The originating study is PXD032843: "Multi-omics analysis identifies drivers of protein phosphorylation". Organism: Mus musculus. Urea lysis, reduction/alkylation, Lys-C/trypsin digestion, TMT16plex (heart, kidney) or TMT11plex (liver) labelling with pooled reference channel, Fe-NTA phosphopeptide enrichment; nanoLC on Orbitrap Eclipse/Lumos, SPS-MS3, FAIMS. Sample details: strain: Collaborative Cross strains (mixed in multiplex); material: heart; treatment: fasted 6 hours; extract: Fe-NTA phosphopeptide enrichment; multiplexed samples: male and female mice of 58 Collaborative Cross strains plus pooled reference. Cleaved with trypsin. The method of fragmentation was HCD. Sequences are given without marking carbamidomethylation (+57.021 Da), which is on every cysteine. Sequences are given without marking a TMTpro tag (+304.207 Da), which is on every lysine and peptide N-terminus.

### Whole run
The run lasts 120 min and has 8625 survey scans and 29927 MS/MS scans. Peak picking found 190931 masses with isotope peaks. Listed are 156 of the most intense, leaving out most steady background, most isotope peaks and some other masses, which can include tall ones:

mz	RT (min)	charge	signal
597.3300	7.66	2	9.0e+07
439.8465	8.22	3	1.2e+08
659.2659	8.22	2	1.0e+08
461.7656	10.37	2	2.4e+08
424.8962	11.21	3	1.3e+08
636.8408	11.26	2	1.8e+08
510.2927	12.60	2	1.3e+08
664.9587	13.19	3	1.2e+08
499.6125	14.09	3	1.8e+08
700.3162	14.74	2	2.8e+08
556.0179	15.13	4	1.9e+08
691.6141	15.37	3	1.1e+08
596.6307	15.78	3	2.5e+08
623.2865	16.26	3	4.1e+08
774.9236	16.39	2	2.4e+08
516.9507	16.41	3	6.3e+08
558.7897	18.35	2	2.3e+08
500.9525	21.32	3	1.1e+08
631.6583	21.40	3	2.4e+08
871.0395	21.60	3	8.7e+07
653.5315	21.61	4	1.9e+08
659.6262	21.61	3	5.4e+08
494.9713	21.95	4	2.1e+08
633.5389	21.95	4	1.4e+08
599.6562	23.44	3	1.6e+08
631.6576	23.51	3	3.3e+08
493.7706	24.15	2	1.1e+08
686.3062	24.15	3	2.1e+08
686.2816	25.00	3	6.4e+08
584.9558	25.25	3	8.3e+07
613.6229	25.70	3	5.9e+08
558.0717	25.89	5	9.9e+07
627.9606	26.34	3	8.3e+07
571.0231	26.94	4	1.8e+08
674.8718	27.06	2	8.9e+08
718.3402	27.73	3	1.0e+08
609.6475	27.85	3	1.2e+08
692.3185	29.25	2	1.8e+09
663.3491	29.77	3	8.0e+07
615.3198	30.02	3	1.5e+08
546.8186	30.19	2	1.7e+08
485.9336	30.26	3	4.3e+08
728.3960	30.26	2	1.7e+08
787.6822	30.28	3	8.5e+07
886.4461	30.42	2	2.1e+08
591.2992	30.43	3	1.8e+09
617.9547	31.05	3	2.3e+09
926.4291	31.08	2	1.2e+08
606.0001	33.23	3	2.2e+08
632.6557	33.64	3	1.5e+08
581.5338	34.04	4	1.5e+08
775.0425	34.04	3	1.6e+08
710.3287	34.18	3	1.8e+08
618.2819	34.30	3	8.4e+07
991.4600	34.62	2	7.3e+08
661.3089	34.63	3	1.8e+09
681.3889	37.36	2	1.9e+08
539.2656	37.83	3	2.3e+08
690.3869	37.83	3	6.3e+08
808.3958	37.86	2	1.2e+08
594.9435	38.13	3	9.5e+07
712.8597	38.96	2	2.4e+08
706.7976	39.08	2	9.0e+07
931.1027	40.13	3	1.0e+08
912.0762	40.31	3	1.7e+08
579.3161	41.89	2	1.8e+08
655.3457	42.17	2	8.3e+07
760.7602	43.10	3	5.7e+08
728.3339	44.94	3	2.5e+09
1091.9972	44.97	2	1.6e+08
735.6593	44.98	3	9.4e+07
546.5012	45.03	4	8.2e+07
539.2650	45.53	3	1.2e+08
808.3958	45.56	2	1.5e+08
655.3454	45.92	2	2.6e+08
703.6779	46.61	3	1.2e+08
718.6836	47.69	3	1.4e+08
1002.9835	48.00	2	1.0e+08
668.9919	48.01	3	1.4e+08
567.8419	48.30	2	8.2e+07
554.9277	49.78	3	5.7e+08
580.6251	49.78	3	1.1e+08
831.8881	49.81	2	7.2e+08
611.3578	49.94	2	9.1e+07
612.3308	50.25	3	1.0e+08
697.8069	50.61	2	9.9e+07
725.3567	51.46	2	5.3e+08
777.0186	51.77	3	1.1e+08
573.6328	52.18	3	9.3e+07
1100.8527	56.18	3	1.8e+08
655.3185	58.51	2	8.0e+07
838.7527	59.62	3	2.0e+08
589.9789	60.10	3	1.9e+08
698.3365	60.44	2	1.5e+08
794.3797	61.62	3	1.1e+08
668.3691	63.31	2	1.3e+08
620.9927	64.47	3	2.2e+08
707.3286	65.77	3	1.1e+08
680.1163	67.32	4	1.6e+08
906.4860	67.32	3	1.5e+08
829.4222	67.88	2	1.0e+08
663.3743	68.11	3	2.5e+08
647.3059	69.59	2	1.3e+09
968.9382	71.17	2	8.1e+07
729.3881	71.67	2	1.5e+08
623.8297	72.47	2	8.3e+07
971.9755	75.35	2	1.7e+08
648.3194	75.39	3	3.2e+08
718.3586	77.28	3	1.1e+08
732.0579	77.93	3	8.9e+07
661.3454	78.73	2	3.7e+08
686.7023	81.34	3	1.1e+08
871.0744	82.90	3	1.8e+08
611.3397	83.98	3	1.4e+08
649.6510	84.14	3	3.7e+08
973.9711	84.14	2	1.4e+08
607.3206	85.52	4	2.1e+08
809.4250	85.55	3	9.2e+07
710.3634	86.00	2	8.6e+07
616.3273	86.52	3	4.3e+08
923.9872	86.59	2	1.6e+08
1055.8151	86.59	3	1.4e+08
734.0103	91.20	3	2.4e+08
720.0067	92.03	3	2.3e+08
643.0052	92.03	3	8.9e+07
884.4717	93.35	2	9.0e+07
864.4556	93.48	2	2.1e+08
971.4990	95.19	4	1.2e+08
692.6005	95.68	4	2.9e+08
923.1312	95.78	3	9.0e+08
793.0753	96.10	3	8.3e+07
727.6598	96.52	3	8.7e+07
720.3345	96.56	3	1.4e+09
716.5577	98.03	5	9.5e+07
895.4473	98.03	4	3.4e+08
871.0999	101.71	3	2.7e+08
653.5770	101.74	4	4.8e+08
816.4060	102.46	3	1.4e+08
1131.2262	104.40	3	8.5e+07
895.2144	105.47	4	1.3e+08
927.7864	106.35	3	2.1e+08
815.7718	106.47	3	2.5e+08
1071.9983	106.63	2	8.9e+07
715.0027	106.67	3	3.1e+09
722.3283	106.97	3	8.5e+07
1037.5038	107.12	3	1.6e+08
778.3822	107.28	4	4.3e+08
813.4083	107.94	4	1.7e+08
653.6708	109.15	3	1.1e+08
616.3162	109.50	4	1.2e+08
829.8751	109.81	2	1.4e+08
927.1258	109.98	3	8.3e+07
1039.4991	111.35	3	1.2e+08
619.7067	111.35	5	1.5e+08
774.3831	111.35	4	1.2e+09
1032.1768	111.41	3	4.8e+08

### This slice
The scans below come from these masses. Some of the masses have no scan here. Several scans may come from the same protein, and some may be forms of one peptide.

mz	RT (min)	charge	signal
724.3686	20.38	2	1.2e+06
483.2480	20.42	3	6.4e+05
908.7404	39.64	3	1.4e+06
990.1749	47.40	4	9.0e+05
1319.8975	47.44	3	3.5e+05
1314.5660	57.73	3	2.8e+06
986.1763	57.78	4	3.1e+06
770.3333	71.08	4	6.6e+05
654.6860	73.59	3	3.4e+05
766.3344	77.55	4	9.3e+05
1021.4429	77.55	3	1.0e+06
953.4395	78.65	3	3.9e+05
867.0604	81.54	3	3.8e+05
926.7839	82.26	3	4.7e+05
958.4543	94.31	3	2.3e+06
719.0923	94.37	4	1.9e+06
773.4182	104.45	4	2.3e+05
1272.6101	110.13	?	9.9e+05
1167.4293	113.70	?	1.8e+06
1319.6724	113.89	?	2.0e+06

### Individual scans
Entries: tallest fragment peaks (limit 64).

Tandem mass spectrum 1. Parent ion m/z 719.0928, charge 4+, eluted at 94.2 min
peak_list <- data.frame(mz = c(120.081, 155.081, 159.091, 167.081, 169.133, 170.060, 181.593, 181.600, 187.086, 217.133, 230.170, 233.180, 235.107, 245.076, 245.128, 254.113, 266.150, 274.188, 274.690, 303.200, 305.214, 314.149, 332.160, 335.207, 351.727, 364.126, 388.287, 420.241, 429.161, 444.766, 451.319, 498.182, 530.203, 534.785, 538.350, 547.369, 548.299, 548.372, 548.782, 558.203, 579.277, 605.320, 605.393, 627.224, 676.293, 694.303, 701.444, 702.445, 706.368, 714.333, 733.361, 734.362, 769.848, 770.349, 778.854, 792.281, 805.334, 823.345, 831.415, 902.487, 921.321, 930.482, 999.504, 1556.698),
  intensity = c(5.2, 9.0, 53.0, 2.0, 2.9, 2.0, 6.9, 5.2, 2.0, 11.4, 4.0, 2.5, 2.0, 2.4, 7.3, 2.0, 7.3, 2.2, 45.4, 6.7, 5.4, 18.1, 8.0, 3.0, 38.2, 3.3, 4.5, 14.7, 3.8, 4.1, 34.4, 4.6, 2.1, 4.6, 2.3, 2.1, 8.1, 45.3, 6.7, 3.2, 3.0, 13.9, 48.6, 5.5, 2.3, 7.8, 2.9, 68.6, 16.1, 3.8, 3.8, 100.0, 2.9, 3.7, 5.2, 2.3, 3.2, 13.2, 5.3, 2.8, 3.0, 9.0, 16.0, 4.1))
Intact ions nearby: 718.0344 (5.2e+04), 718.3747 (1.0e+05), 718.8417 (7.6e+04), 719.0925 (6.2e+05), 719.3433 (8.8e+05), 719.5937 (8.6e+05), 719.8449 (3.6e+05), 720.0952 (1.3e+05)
Putative IDs:
1. DQGEPVS(ph)PSEDEPFSWPGPK [98%]
Peak assignments: 451.319 (y_1), 548.372 (y_2), 274.690 (y_2²⁺), 605.393 (y_3), 303.200 (y_3²⁺), 702.445 (y_4), 351.727 (y_4²⁺), 444.766 (y_5²⁺), 420.241 (b_1), 548.299 (b_2), 605.320 (b_3), 734.362 (b_4), 831.415 (b_5), 930.482 (b_6), 999.504 (b_7-H3PO4), 1556.698 (b_12-H3PO4), 706.368 (a_4), 902.487 (a_6), 155.081 (int. PG), 217.133 (int. PF-CO), 235.107 (int. FS), 245.076 (int. ED), 245.128 (int. PF), 314.149 (int. PFS-H2O), 332.160 (int. PFS), 364.126 (int. PVS(ph)), 429.161 (int. PSED), 558.203 (int. PSEDE), 120.081 (immonium F), 159.091 (immonium W), 305.214 (cleaved tag)

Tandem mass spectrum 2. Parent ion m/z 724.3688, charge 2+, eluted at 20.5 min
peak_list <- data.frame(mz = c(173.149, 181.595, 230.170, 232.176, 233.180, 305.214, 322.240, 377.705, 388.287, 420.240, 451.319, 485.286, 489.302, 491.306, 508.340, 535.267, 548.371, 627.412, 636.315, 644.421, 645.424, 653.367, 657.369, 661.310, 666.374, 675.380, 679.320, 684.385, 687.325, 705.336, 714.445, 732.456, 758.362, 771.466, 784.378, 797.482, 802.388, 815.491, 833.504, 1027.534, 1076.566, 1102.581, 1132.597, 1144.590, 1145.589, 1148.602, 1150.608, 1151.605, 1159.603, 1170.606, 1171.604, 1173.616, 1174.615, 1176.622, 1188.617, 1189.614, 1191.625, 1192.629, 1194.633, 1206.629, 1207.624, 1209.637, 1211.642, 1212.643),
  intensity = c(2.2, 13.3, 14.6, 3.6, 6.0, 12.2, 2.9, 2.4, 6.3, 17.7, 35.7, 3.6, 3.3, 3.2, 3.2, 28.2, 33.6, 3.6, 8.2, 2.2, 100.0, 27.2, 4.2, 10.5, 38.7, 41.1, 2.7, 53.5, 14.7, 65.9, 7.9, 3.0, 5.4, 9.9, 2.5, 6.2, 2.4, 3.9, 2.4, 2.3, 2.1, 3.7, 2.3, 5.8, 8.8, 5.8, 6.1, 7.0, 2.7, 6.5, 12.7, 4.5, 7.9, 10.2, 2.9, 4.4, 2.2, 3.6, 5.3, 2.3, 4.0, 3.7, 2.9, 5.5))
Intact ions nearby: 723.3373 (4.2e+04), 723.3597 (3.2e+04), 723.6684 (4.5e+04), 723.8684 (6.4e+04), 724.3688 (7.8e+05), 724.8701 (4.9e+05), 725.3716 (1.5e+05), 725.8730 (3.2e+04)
Putative IDs:
1. DDTS(ph)PPK [98%]
Peak assignments: 451.319 (y_1), 548.371 (y_2), 645.424 (y_3), 420.240 (b_1), 535.267 (b_2), 636.315 (b_3), 627.412 (y_3-H2O), 714.445 (y_4-H3PO4), 815.491 (y_5-H3PO4), 705.336 (b_4-H3PO4), 802.388 (b_5-H3PO4), 675.380 (parent-H3PO4²⁺), 305.214 (cleaved tag)

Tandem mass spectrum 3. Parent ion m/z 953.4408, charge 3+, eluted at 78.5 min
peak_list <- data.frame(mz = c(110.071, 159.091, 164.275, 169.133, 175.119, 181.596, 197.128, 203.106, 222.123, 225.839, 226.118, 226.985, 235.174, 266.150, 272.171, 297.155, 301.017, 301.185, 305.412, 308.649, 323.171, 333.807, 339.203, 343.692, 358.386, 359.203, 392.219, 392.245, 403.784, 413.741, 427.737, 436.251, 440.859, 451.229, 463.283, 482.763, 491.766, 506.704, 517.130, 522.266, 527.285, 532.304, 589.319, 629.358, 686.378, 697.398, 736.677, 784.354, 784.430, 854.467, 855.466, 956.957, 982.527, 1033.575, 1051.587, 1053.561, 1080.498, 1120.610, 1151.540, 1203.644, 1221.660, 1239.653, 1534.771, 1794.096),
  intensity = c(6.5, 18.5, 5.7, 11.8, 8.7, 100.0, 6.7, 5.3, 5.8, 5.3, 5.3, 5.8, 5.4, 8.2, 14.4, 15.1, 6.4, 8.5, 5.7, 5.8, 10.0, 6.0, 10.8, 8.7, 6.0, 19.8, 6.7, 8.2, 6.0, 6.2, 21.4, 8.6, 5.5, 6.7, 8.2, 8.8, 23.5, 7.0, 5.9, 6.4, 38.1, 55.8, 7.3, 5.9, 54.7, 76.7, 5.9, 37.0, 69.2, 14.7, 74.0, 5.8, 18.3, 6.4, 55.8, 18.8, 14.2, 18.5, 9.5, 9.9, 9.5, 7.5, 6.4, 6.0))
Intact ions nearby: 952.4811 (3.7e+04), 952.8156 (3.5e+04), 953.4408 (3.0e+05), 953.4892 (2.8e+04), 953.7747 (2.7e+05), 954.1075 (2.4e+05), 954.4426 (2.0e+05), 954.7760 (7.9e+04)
Putative IDs:
1. SAS(ph)PGPAQAWSDTS(ph)PVASPLQSPR [95%]
Peak assignments: 175.119 (y_1), 272.171 (y_2), 359.203 (y_3), 697.398 (y_6), 784.430 (y_7), 855.466 (y_8), 1051.587 (y_10), 392.245 (b_1), 463.283 (b_2), 784.354 (b_5), 1080.498 (b_8), 1151.540 (b_9), 1033.575 (y_10-H2O), 1120.610 (y_11-H3PO4), 1221.660 (y_12-H3PO4), 532.304 (b_3-H3PO4), 629.358 (b_4-H3PO4), 686.378 (b_5-H3PO4), 854.467 (b_7-H3PO4), 982.527 (b_8-H3PO4), 1053.561 (b_9-H3PO4), 169.133 (int. PV-CO), 197.128 (int. PV), 226.118 (int. GPA), 297.155 (int. PAQ), 323.171 (int. PGPA), 339.203 (int. PLQ), 451.229 (int. PGPAQ), 522.266 (int. PGPAQA), 159.091 (immonium W)

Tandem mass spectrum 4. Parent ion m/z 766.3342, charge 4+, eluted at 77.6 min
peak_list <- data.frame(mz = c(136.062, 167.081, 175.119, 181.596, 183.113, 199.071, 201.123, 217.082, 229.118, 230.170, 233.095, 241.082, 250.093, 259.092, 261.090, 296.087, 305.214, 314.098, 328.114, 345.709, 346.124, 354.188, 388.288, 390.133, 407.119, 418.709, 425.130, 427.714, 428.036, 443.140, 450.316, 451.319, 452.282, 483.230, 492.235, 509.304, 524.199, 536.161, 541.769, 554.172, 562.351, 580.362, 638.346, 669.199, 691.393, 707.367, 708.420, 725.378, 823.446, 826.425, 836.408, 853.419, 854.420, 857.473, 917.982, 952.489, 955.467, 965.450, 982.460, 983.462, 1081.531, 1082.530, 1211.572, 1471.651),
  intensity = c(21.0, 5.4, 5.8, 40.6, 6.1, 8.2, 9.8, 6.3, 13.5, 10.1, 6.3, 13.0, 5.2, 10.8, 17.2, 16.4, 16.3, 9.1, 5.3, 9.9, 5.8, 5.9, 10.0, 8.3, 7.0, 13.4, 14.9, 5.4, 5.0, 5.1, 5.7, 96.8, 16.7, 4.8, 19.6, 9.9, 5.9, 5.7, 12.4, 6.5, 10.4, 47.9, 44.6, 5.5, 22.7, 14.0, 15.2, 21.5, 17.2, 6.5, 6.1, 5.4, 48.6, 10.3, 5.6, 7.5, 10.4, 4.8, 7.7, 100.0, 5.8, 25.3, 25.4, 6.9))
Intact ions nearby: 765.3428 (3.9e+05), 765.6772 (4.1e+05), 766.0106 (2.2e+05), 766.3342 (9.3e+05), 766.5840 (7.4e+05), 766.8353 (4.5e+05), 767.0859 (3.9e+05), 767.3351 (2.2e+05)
Putative IDs:
1. FGESEEVEMEVES(ph)DEEDQEK [99%]
Peak assignments: 451.319 (y_1), 580.362 (y_2), 708.420 (y_3), 823.446 (y_4), 952.489 (y_5), 1081.531 (y_6), 452.282 (b_1), 509.304 (b_2), 638.346 (b_3), 725.378 (b_4), 854.420 (b_5), 983.462 (b_6), 1082.530 (b_7), 1211.572 (b_8), 1471.651 (b_10), 562.351 (y_2-H2O), 691.393 (y_3-NH3), 345.709 (y_3-H2O²⁺), 707.367 (b_4-H2O), 836.408 (b_5-H2O), 965.450 (b_6-H2O), 826.425 (a_5), 955.467 (a_6), 199.071 (int. ES-H2O), 201.123 (int. EV-CO), 217.082 (int. ES), 229.118 (int. EV), 233.095 (int. EM-CO), 241.082 (int. EE-H2O), 259.092 (int. EE), 261.090 (int. EM), 328.114 (int. ESE-H2O), 346.124 (int. ESE), 390.133 (int. EME), 305.214 (cleaved tag)

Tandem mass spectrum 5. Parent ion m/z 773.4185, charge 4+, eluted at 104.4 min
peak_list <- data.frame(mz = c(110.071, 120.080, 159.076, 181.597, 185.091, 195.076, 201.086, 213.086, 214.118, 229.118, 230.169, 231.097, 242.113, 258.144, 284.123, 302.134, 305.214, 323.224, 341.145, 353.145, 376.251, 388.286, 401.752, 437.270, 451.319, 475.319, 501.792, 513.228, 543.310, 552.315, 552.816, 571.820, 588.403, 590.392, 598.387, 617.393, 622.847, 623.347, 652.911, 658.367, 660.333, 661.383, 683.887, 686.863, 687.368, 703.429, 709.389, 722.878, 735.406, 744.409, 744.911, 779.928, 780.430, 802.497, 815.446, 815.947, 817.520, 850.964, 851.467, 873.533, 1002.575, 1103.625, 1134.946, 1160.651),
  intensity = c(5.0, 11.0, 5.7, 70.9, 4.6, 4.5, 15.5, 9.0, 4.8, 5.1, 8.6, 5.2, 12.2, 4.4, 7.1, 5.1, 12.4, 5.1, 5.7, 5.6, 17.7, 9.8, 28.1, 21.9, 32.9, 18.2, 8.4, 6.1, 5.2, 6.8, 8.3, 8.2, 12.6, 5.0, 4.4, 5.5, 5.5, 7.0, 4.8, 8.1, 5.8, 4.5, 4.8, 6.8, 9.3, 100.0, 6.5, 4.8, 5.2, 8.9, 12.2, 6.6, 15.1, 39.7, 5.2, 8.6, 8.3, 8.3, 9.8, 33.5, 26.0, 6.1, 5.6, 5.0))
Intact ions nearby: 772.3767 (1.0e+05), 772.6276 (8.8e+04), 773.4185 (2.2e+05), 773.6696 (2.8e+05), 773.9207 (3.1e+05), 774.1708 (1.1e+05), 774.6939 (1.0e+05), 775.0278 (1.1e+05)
Putative IDs: none found

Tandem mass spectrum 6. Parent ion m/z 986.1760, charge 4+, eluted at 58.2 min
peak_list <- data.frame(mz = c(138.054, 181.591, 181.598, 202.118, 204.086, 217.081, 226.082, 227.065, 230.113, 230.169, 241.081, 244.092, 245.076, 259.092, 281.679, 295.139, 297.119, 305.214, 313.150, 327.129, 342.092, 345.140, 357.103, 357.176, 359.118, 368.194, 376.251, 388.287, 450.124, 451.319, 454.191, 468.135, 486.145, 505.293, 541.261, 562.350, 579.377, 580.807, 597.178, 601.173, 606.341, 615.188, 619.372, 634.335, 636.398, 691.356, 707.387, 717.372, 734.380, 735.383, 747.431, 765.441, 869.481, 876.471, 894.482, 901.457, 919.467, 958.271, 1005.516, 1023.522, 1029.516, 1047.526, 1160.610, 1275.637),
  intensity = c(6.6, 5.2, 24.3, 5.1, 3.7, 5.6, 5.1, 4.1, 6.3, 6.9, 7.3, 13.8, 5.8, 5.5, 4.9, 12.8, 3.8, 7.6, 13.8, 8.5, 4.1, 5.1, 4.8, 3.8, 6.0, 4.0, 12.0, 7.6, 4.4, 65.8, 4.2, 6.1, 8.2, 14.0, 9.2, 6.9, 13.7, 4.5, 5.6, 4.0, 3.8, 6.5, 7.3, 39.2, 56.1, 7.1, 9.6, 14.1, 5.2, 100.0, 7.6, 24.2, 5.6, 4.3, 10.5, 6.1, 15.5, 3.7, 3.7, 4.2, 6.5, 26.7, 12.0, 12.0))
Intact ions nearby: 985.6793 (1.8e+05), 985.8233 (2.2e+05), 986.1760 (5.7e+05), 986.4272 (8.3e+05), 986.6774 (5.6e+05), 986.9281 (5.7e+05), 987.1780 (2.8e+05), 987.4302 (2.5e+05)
Putative IDs:
1. AEETPSQLDQDTQVQDMDEGS(ph)DDEEEGQK [60%]
2. AEETPSQLDQDT(ph)QVQDMDEGSDDEEEGQK [40%]
Too few site-determining ions to place the modification firmly.
Peak assignments (top candidate): 451.319 (y_1), 579.377 (y_2), 636.398 (y_3), 765.441 (y_4), 894.482 (y_5), 1023.522 (y_6), 376.251 (b_1), 505.293 (b_2), 634.335 (b_3), 735.383 (b_4), 919.467 (b_6), 1047.526 (b_7), 1160.610 (b_8), 1275.637 (b_9), 562.350 (y_2-NH3), 281.679 (y_2-NH3²⁺), 619.372 (y_3-NH3), 747.431 (y_4-H2O), 876.471 (y_5-H2O), 1005.516 (y_6-H2O), 717.372 (b_4-H2O), 901.457 (b_6-H2O), 1029.516 (b_7-H2O), 606.341 (a_3), 707.387 (a_4), 202.118 (int. TQ-CO), 217.081 (int. DT), 227.065 (int. DE-H2O), 230.113 (int. TQ), 241.081 (int. EE-H2O), 244.092 (int. DQ), 245.076 (int. DE), 259.092 (int. EE), 295.139 (int. PSQ-H2O), 313.150 (int. PSQ), 327.129 (int. QDT-H2O), 345.140 (int. QDT), 357.176 (int. QLD), 359.118 (int. DQD), 541.261 (int. PSQLD), 305.214 (cleaved tag)

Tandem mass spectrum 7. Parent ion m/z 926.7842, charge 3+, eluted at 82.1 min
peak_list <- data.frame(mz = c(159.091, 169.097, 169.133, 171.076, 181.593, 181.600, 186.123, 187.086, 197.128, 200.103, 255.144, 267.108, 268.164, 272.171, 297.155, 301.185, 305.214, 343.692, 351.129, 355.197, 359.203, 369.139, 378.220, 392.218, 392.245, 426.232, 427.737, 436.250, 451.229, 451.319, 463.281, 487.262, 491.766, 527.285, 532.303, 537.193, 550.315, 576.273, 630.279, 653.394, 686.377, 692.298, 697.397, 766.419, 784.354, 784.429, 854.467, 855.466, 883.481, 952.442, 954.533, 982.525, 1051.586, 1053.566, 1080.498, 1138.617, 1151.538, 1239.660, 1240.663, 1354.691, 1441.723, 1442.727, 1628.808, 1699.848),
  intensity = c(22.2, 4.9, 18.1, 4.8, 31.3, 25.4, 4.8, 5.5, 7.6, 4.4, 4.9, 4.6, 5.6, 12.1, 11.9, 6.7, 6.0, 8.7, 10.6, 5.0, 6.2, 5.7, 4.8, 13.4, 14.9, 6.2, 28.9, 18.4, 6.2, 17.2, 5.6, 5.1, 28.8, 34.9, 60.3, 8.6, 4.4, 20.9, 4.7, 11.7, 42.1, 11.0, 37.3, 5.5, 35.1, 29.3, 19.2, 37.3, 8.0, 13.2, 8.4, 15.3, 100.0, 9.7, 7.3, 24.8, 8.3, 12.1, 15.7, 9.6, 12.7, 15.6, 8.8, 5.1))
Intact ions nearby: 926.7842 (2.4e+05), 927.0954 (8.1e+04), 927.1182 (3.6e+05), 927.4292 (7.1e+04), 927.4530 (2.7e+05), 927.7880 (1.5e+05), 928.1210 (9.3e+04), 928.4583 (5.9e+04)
Relative to scan 3, this peptide measures about 79.97 Da lighter. The peaks in common include that scan's b_8, b_9, y_2, y_3, y_6, y_7, y_8 and y_10.
Putative IDs:
1. SAS(ph)PGPAQAWSDTSPVASPLQSPR [99%]
Peak assignments: 272.171 (y_2), 359.203 (y_3), 487.262 (y_4), 697.397 (y_6), 784.429 (y_7), 855.466 (y_8), 954.533 (y_9), 1051.586 (y_10), 1138.617 (y_11), 1239.660 (y_12), 1354.691 (y_13), 1441.723 (y_14), 392.245 (b_1), 463.281 (b_2), 630.279 (b_3), 784.354 (b_5), 952.442 (b_7), 1080.498 (b_8), 1151.538 (b_9), 255.144 (y_2-NH3), 766.419 (y_7-H2O), 532.303 (b_3-H3PO4), 686.377 (b_5-H3PO4), 854.467 (b_7-H3PO4), 982.525 (b_8-H3PO4), 1053.566 (b_9-H3PO4), 169.097 (int. PA), 169.133 (int. PV-CO), 197.128 (int. PV), 200.103 (int. AQ), 268.164 (int. PVA), 297.155 (int. PAQ), 355.197 (int. SPVA), 426.232 (int. SPLQ), 451.229 (int. PGPAQ), 159.091 (immonium W), 305.214 (cleaved tag), 1240.663 (y_12 M+1), 1442.727 (y_14 M+1)

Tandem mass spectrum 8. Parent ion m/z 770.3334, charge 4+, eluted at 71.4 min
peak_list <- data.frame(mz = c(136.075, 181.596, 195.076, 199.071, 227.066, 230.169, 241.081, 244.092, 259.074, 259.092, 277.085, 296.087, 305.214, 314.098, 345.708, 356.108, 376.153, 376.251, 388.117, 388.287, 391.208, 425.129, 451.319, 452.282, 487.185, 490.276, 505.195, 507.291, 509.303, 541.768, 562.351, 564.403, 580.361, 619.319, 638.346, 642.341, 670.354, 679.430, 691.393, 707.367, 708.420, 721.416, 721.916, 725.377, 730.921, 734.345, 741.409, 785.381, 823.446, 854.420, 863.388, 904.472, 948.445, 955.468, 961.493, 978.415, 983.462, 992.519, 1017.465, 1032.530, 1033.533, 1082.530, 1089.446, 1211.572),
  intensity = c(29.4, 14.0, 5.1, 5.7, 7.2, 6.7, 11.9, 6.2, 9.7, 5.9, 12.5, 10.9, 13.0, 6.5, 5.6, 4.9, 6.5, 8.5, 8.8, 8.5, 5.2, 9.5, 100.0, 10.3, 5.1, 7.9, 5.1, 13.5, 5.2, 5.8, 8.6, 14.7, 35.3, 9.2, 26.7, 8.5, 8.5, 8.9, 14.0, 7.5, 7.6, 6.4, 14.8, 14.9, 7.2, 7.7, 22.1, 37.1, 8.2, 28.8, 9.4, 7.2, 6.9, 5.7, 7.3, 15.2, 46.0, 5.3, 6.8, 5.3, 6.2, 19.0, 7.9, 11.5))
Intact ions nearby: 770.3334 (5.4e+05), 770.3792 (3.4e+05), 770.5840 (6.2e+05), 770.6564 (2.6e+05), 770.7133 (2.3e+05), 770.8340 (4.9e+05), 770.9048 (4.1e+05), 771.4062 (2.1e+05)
Relative to scan 4, the neutral mass is about 16.00 Da heavier. Recurring here: that scan's b_5, b_6, b_7, b_8, y_1, y_2, y_3 and y_4.
Putative IDs:
1. FGESEEVEM(ox)EVES(ph)DEEDQEK [99%]
Peak assignments: 451.319 (y_1), 580.361 (y_2), 708.420 (y_3), 823.446 (y_4), 452.282 (b_1), 509.303 (b_2), 638.346 (b_3), 725.377 (b_4), 854.420 (b_5), 983.462 (b_6), 1082.530 (b_7), 1211.572 (b_8), 562.351 (y_2-H2O), 691.393 (y_3-NH3), 345.708 (y_3-H2O²⁺), 707.367 (b_4-H2O), 955.468 (a_6), 241.081 (int. EE-H2O), 244.092 (int. DQ), 259.074 (int. EM(ox)-H2O), 259.092 (int. EE), 277.085 (int. EM(ox)), 376.153 (int. VEM(ox)), 505.195 (int. EVEM(ox)), 305.214 (cleaved tag)

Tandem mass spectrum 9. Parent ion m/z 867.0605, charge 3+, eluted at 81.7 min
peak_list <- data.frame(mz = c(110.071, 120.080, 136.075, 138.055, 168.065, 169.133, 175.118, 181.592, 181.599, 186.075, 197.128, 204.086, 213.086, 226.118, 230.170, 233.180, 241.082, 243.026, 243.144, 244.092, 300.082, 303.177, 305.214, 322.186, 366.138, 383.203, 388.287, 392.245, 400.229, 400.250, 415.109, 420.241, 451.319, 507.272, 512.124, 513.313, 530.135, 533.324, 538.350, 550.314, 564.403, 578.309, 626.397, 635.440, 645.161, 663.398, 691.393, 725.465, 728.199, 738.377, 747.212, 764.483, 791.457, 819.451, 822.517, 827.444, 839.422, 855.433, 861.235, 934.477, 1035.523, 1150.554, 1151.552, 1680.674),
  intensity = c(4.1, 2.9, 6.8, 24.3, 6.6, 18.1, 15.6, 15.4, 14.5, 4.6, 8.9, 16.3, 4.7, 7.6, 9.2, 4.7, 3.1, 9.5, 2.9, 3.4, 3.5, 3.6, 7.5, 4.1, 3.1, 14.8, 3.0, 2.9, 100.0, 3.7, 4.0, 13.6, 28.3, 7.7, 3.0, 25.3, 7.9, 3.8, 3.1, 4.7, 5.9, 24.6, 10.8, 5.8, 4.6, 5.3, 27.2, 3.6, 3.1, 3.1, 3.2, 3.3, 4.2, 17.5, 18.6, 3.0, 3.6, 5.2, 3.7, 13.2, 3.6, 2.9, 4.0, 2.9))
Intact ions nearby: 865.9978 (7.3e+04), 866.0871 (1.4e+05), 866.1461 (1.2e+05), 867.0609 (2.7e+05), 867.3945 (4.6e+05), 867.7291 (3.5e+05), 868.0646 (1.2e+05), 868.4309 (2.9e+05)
Putative IDs:
1. DSALQDTDDS(ph)DDDPVLIPGAR [99%]
Peak assignments: 175.118 (y_1), 303.177 (y_3), 400.229 (y_4), 513.313 (y_5), 626.397 (y_6), 725.465 (y_7), 822.517 (y_8), 420.241 (b_1), 507.272 (b_2), 578.309 (b_3), 691.393 (b_4), 819.451 (b_5), 934.477 (b_6), 1035.523 (b_7), 1150.554 (b_8), 383.203 (y_4-NH3), 392.245 (a_1), 550.314 (a_3), 663.398 (a_4), 791.457 (a_5), 169.133 (int. PV-CO), 197.128 (int. PV), 213.086 (int. DP), 226.118 (int. PGA), 244.092 (int. QD), 305.214 (cleaved tag), 1151.552 (b_8 M+1)

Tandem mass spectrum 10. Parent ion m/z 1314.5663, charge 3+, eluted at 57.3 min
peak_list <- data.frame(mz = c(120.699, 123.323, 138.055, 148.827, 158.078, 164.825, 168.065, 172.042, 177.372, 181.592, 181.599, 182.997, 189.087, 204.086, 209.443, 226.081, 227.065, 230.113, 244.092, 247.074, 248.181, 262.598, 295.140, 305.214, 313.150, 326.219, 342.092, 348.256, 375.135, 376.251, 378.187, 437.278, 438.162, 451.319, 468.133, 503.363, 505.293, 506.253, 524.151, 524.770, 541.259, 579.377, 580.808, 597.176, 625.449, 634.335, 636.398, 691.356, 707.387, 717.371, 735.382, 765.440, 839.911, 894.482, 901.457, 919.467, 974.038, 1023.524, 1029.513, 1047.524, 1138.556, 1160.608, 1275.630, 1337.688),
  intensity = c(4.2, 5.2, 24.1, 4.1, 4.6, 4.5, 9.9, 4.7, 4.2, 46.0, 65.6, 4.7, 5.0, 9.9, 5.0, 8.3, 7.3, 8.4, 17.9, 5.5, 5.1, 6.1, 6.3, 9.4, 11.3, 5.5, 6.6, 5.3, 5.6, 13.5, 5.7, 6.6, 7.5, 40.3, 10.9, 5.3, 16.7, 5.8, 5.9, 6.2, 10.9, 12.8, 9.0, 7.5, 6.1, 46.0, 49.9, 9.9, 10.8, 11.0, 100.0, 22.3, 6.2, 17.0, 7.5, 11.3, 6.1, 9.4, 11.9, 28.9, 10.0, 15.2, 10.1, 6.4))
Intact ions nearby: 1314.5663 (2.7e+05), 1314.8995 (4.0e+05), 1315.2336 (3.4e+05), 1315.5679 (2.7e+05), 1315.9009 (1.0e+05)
Putative IDs:
1. AEETPSQLDQDTQVQDMDEGS(ph)DDEEEGQK [55%]
2. AEETPSQLDQDT(ph)QVQDMDEGSDDEEEGQK [40%]
Too few site-determining ions to place the modification firmly.
Peak assignments (top candidate): 451.319 (y_1), 579.377 (y_2), 636.398 (y_3), 765.440 (y_4), 894.482 (y_5), 1023.524 (y_6), 1138.556 (y_7), 376.251 (b_1), 505.293 (b_2), 634.335 (b_3), 735.382 (b_4), 919.467 (b_6), 1047.524 (b_7), 1160.608 (b_8), 1275.630 (b_9), 717.371 (b_4-H2O), 901.457 (b_6-H2O), 1029.513 (b_7-H2O), 348.256 (a_1), 707.387 (a_4), 230.113 (int. TQ), 244.092 (int. DQ), 247.074 (int. DM), 295.140 (int. PSQ-H2O), 313.150 (int. PSQ), 375.135 (int. QDM), 541.259 (int. PSQLD), 305.214 (cleaved tag)

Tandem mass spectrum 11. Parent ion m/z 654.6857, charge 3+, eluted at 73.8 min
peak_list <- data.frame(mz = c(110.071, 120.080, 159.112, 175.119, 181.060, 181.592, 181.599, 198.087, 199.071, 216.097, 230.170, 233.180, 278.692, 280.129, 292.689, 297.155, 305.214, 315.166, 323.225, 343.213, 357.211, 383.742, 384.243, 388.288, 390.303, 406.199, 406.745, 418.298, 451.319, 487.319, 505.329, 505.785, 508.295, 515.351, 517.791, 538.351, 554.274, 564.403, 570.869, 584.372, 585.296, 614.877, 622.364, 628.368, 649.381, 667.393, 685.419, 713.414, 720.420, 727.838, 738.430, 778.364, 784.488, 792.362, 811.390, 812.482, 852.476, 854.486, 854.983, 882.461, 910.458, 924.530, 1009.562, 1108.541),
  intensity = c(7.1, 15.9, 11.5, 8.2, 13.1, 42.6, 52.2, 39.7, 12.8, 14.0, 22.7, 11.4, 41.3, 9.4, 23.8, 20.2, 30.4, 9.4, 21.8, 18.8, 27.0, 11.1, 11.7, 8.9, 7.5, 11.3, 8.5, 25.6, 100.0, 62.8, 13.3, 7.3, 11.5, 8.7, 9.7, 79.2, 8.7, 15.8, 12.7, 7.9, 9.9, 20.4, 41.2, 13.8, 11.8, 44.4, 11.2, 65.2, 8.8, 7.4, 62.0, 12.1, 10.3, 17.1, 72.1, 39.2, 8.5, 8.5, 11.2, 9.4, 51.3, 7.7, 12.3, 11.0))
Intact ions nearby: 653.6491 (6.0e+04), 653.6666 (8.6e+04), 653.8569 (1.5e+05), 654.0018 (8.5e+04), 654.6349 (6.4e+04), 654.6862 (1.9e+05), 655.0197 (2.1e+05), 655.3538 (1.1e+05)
Putative IDs:
1. LS(ph)PEVQSVAESK [99%]
Peak assignments: 451.319 (y_1), 538.351 (y_2), 667.393 (y_3), 738.430 (y_4), 924.530 (y_6), 418.298 (b_1), 585.296 (b_2), 811.390 (b_4), 910.458 (b_5), 649.381 (y_3-H2O), 720.420 (y_4-H2O), 517.791 (y_7-H2O²⁺), 487.319 (b_2-H3PO4), 584.372 (b_3-H3PO4), 713.414 (b_4-H3PO4), 812.482 (b_5-H3PO4), 390.303 (a_1), 882.461 (a_5), 198.087 (int. QS-H2O), 216.097 (int. QS), 297.155 (int. VQS-H2O), 315.166 (int. VQS), 305.214 (cleaved tag)

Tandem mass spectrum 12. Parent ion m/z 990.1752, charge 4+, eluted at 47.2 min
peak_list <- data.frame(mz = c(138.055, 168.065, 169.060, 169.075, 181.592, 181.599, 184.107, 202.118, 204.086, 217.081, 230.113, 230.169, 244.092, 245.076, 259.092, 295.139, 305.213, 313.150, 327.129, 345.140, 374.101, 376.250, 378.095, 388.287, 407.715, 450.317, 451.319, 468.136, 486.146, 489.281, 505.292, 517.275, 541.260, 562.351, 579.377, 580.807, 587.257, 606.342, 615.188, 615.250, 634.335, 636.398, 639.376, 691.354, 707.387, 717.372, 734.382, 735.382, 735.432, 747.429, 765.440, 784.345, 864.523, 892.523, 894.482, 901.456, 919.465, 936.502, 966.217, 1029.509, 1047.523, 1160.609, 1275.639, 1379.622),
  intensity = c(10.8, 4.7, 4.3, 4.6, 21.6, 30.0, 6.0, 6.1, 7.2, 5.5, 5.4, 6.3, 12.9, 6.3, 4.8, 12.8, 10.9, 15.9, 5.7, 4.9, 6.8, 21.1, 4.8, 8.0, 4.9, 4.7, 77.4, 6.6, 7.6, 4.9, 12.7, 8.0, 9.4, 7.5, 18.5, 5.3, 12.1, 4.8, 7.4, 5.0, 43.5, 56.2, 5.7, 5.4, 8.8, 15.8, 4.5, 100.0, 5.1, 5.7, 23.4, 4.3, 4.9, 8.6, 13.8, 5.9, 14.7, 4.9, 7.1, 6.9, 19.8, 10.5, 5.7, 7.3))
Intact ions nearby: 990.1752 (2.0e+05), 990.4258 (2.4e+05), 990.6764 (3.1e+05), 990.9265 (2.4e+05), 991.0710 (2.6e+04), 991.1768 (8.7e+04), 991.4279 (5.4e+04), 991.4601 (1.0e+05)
Putative IDs:
1. AEETPSQLDQDTQVQDM(ox)DEGS(ph)DDEEEGQK [85%]
2. AEETPSQLDQDT(ph)QVQDM(ox)DEGSDDEEEGQK [15%]
Too few site-determining ions to place the modification firmly.
Peak assignments (top candidate): 451.319 (y_1), 579.377 (y_2), 636.398 (y_3), 765.440 (y_4), 894.482 (y_5), 376.250 (b_1), 505.292 (b_2), 634.335 (b_3), 735.382 (b_4), 919.465 (b_6), 1047.523 (b_7), 1160.609 (b_8), 1275.639 (b_9), 562.351 (y_2-NH3), 747.429 (y_4-H2O), 1379.622 (y_10-H3PO4), 717.372 (b_4-H2O), 901.456 (b_6-H2O), 1029.509 (b_7-H2O), 606.342 (a_3), 707.387 (a_4), 202.118 (int. TQ-CO), 217.081 (int. DT), 230.113 (int. TQ), 244.092 (int. DQ), 245.076 (int. DE), 259.092 (int. EE), 295.139 (int. PSQ-H2O), 313.150 (int. PSQ), 327.129 (int. QDT-H2O), 345.140 (int. QDT), 378.095 (int. DM(ox)D), 541.260 (int. PSQLD), 305.213 (cleaved tag)

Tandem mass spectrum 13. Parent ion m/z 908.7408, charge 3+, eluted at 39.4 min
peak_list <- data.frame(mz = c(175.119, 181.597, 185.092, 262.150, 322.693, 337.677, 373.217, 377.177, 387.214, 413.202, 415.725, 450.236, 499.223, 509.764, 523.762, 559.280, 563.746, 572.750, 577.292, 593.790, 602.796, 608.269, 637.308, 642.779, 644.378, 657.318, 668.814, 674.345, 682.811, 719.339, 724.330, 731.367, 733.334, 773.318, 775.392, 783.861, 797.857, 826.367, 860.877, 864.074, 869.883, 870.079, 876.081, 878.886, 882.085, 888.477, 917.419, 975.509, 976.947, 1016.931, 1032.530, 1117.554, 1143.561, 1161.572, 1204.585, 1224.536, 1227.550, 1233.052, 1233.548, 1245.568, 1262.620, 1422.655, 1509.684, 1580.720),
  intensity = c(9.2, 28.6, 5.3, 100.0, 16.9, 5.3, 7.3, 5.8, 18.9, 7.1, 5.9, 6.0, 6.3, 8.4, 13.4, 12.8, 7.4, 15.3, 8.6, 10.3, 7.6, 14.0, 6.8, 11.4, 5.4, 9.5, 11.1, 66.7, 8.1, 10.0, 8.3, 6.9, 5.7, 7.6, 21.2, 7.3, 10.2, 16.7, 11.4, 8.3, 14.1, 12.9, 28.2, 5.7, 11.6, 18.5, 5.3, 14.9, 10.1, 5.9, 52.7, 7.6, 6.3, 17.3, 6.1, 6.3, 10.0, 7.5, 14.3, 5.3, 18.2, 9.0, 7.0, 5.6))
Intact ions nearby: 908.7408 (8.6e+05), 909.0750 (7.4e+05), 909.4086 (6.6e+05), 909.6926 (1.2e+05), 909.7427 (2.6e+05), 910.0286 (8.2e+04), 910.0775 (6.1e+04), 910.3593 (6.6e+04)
Putative IDs:
1. RNS(ph)EGSEASCTEGSLTPSLDSR [99%]
Peak assignments: 175.119 (y_1), 262.150 (y_2), 377.177 (y_3), 577.292 (y_5), 674.345 (y_6), 337.677 (y_6²⁺), 775.392 (y_7), 888.477 (y_8), 975.509 (y_9), 1032.530 (y_10), 1161.572 (y_11), 1262.620 (y_12), 1422.655 (y_13), 1509.684 (y_14), 1580.720 (y_15), 572.750 (b_7²⁺), 608.269 (b_8²⁺), 559.280 (y_5-H2O), 657.318 (y_6-NH3), 1143.561 (y_11-H2O), 644.378 (b_3-H3PO4), 322.693 (b_3-H3PO4²⁺), 387.214 (b_4-H3PO4²⁺), 415.725 (b_5-H3PO4²⁺), 499.223 (b_6-H2O²⁺), 523.762 (b_7-H3PO4²⁺), 563.746 (b_7-H2O²⁺), 1117.554 (b_8-H3PO4), 1204.585 (b_9-H3PO4), 602.796 (b_9-H3PO4²⁺), 642.779 (b_9-H2O²⁺), 682.811 (b_10-H3PO4²⁺), 733.334 (b_11-H3PO4²⁺), 773.318 (b_11-H2O²⁺), 797.857 (b_12-H3PO4²⁺), 826.367 (b_13-H3PO4²⁺), 869.883 (b_14-H3PO4²⁺), 976.947 (b_16-H3PO4²⁺), 1016.931 (b_16-H2O²⁺), 876.081 (parent-H3PO4³⁺), 185.092 (int. PS), 413.202 (int. PSLD)

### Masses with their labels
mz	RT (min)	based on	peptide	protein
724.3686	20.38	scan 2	DDTS(ph)PPK	Arhgap21
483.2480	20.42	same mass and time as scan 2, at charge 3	DDTS(ph)PPK	Arhgap21
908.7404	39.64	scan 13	RNS(ph)EGSEASCTEGSLTPSLDSR	Arhgap21
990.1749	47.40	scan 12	AEETPSQLDQDTQVQDM(ox)DEGS(ph)DDEEEGQK (site uncertain)	Sf3a1
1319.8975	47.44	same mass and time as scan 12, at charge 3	AEETPSQLDQDTQVQDM(ox)DEGS(ph)DDEEEGQK (site uncertain)	Sf3a1
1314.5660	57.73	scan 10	AEETPSQLDQDTQVQDMDEGS(ph)DDEEEGQK (site uncertain)	Sf3a1
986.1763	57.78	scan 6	AEETPSQLDQDTQVQDMDEGS(ph)DDEEEGQK (site uncertain)	Sf3a1
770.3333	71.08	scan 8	FGESEEVEM(ox)EVES(ph)DEEDQEK	Sf3a1
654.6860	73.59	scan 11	LS(ph)PEVQSVAESK	Arhgap21
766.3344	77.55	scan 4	FGESEEVEMEVES(ph)DEEDQEK	Sf3a1
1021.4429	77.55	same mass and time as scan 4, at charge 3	FGESEEVEMEVES(ph)DEEDQEK	Sf3a1
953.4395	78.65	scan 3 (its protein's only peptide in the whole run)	SAS(ph)PGPAQAWSDTS(ph)PVASPLQSPR	Cnksr1 (rests on one peptide)
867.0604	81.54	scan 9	DSALQDTDDS(ph)DDDPVLIPGAR	Dcaf6
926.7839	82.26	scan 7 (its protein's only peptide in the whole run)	SAS(ph)PGPAQAWSDTSPVASPLQSPR	Cnksr1 (rests on one peptide)
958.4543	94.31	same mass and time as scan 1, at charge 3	DQGEPVS(ph)PSEDEPFSWPGPK	Arhgap21
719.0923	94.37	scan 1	DQGEPVS(ph)PSEDEPFSWPGPK	Arhgap21
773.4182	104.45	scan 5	not assigned	-
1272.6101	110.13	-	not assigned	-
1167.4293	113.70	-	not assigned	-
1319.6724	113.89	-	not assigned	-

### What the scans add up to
- Scans 1, 2, 11 and 13: 4 peptides of Rho GTPase-activating protein 21 (Arhgap21, Q6DFV3). These scans cover residues 36-55, 1106-1112, 1591-1602 and 1654-1675 of its 1945 residues.
- Scans 4, 6, 8, 10 and 12: 2 peptides of Splicing factor 3A subunit 1 (Sf3a1, Q8K4Z5). These scans cover residues 317-365 of its 791 residues.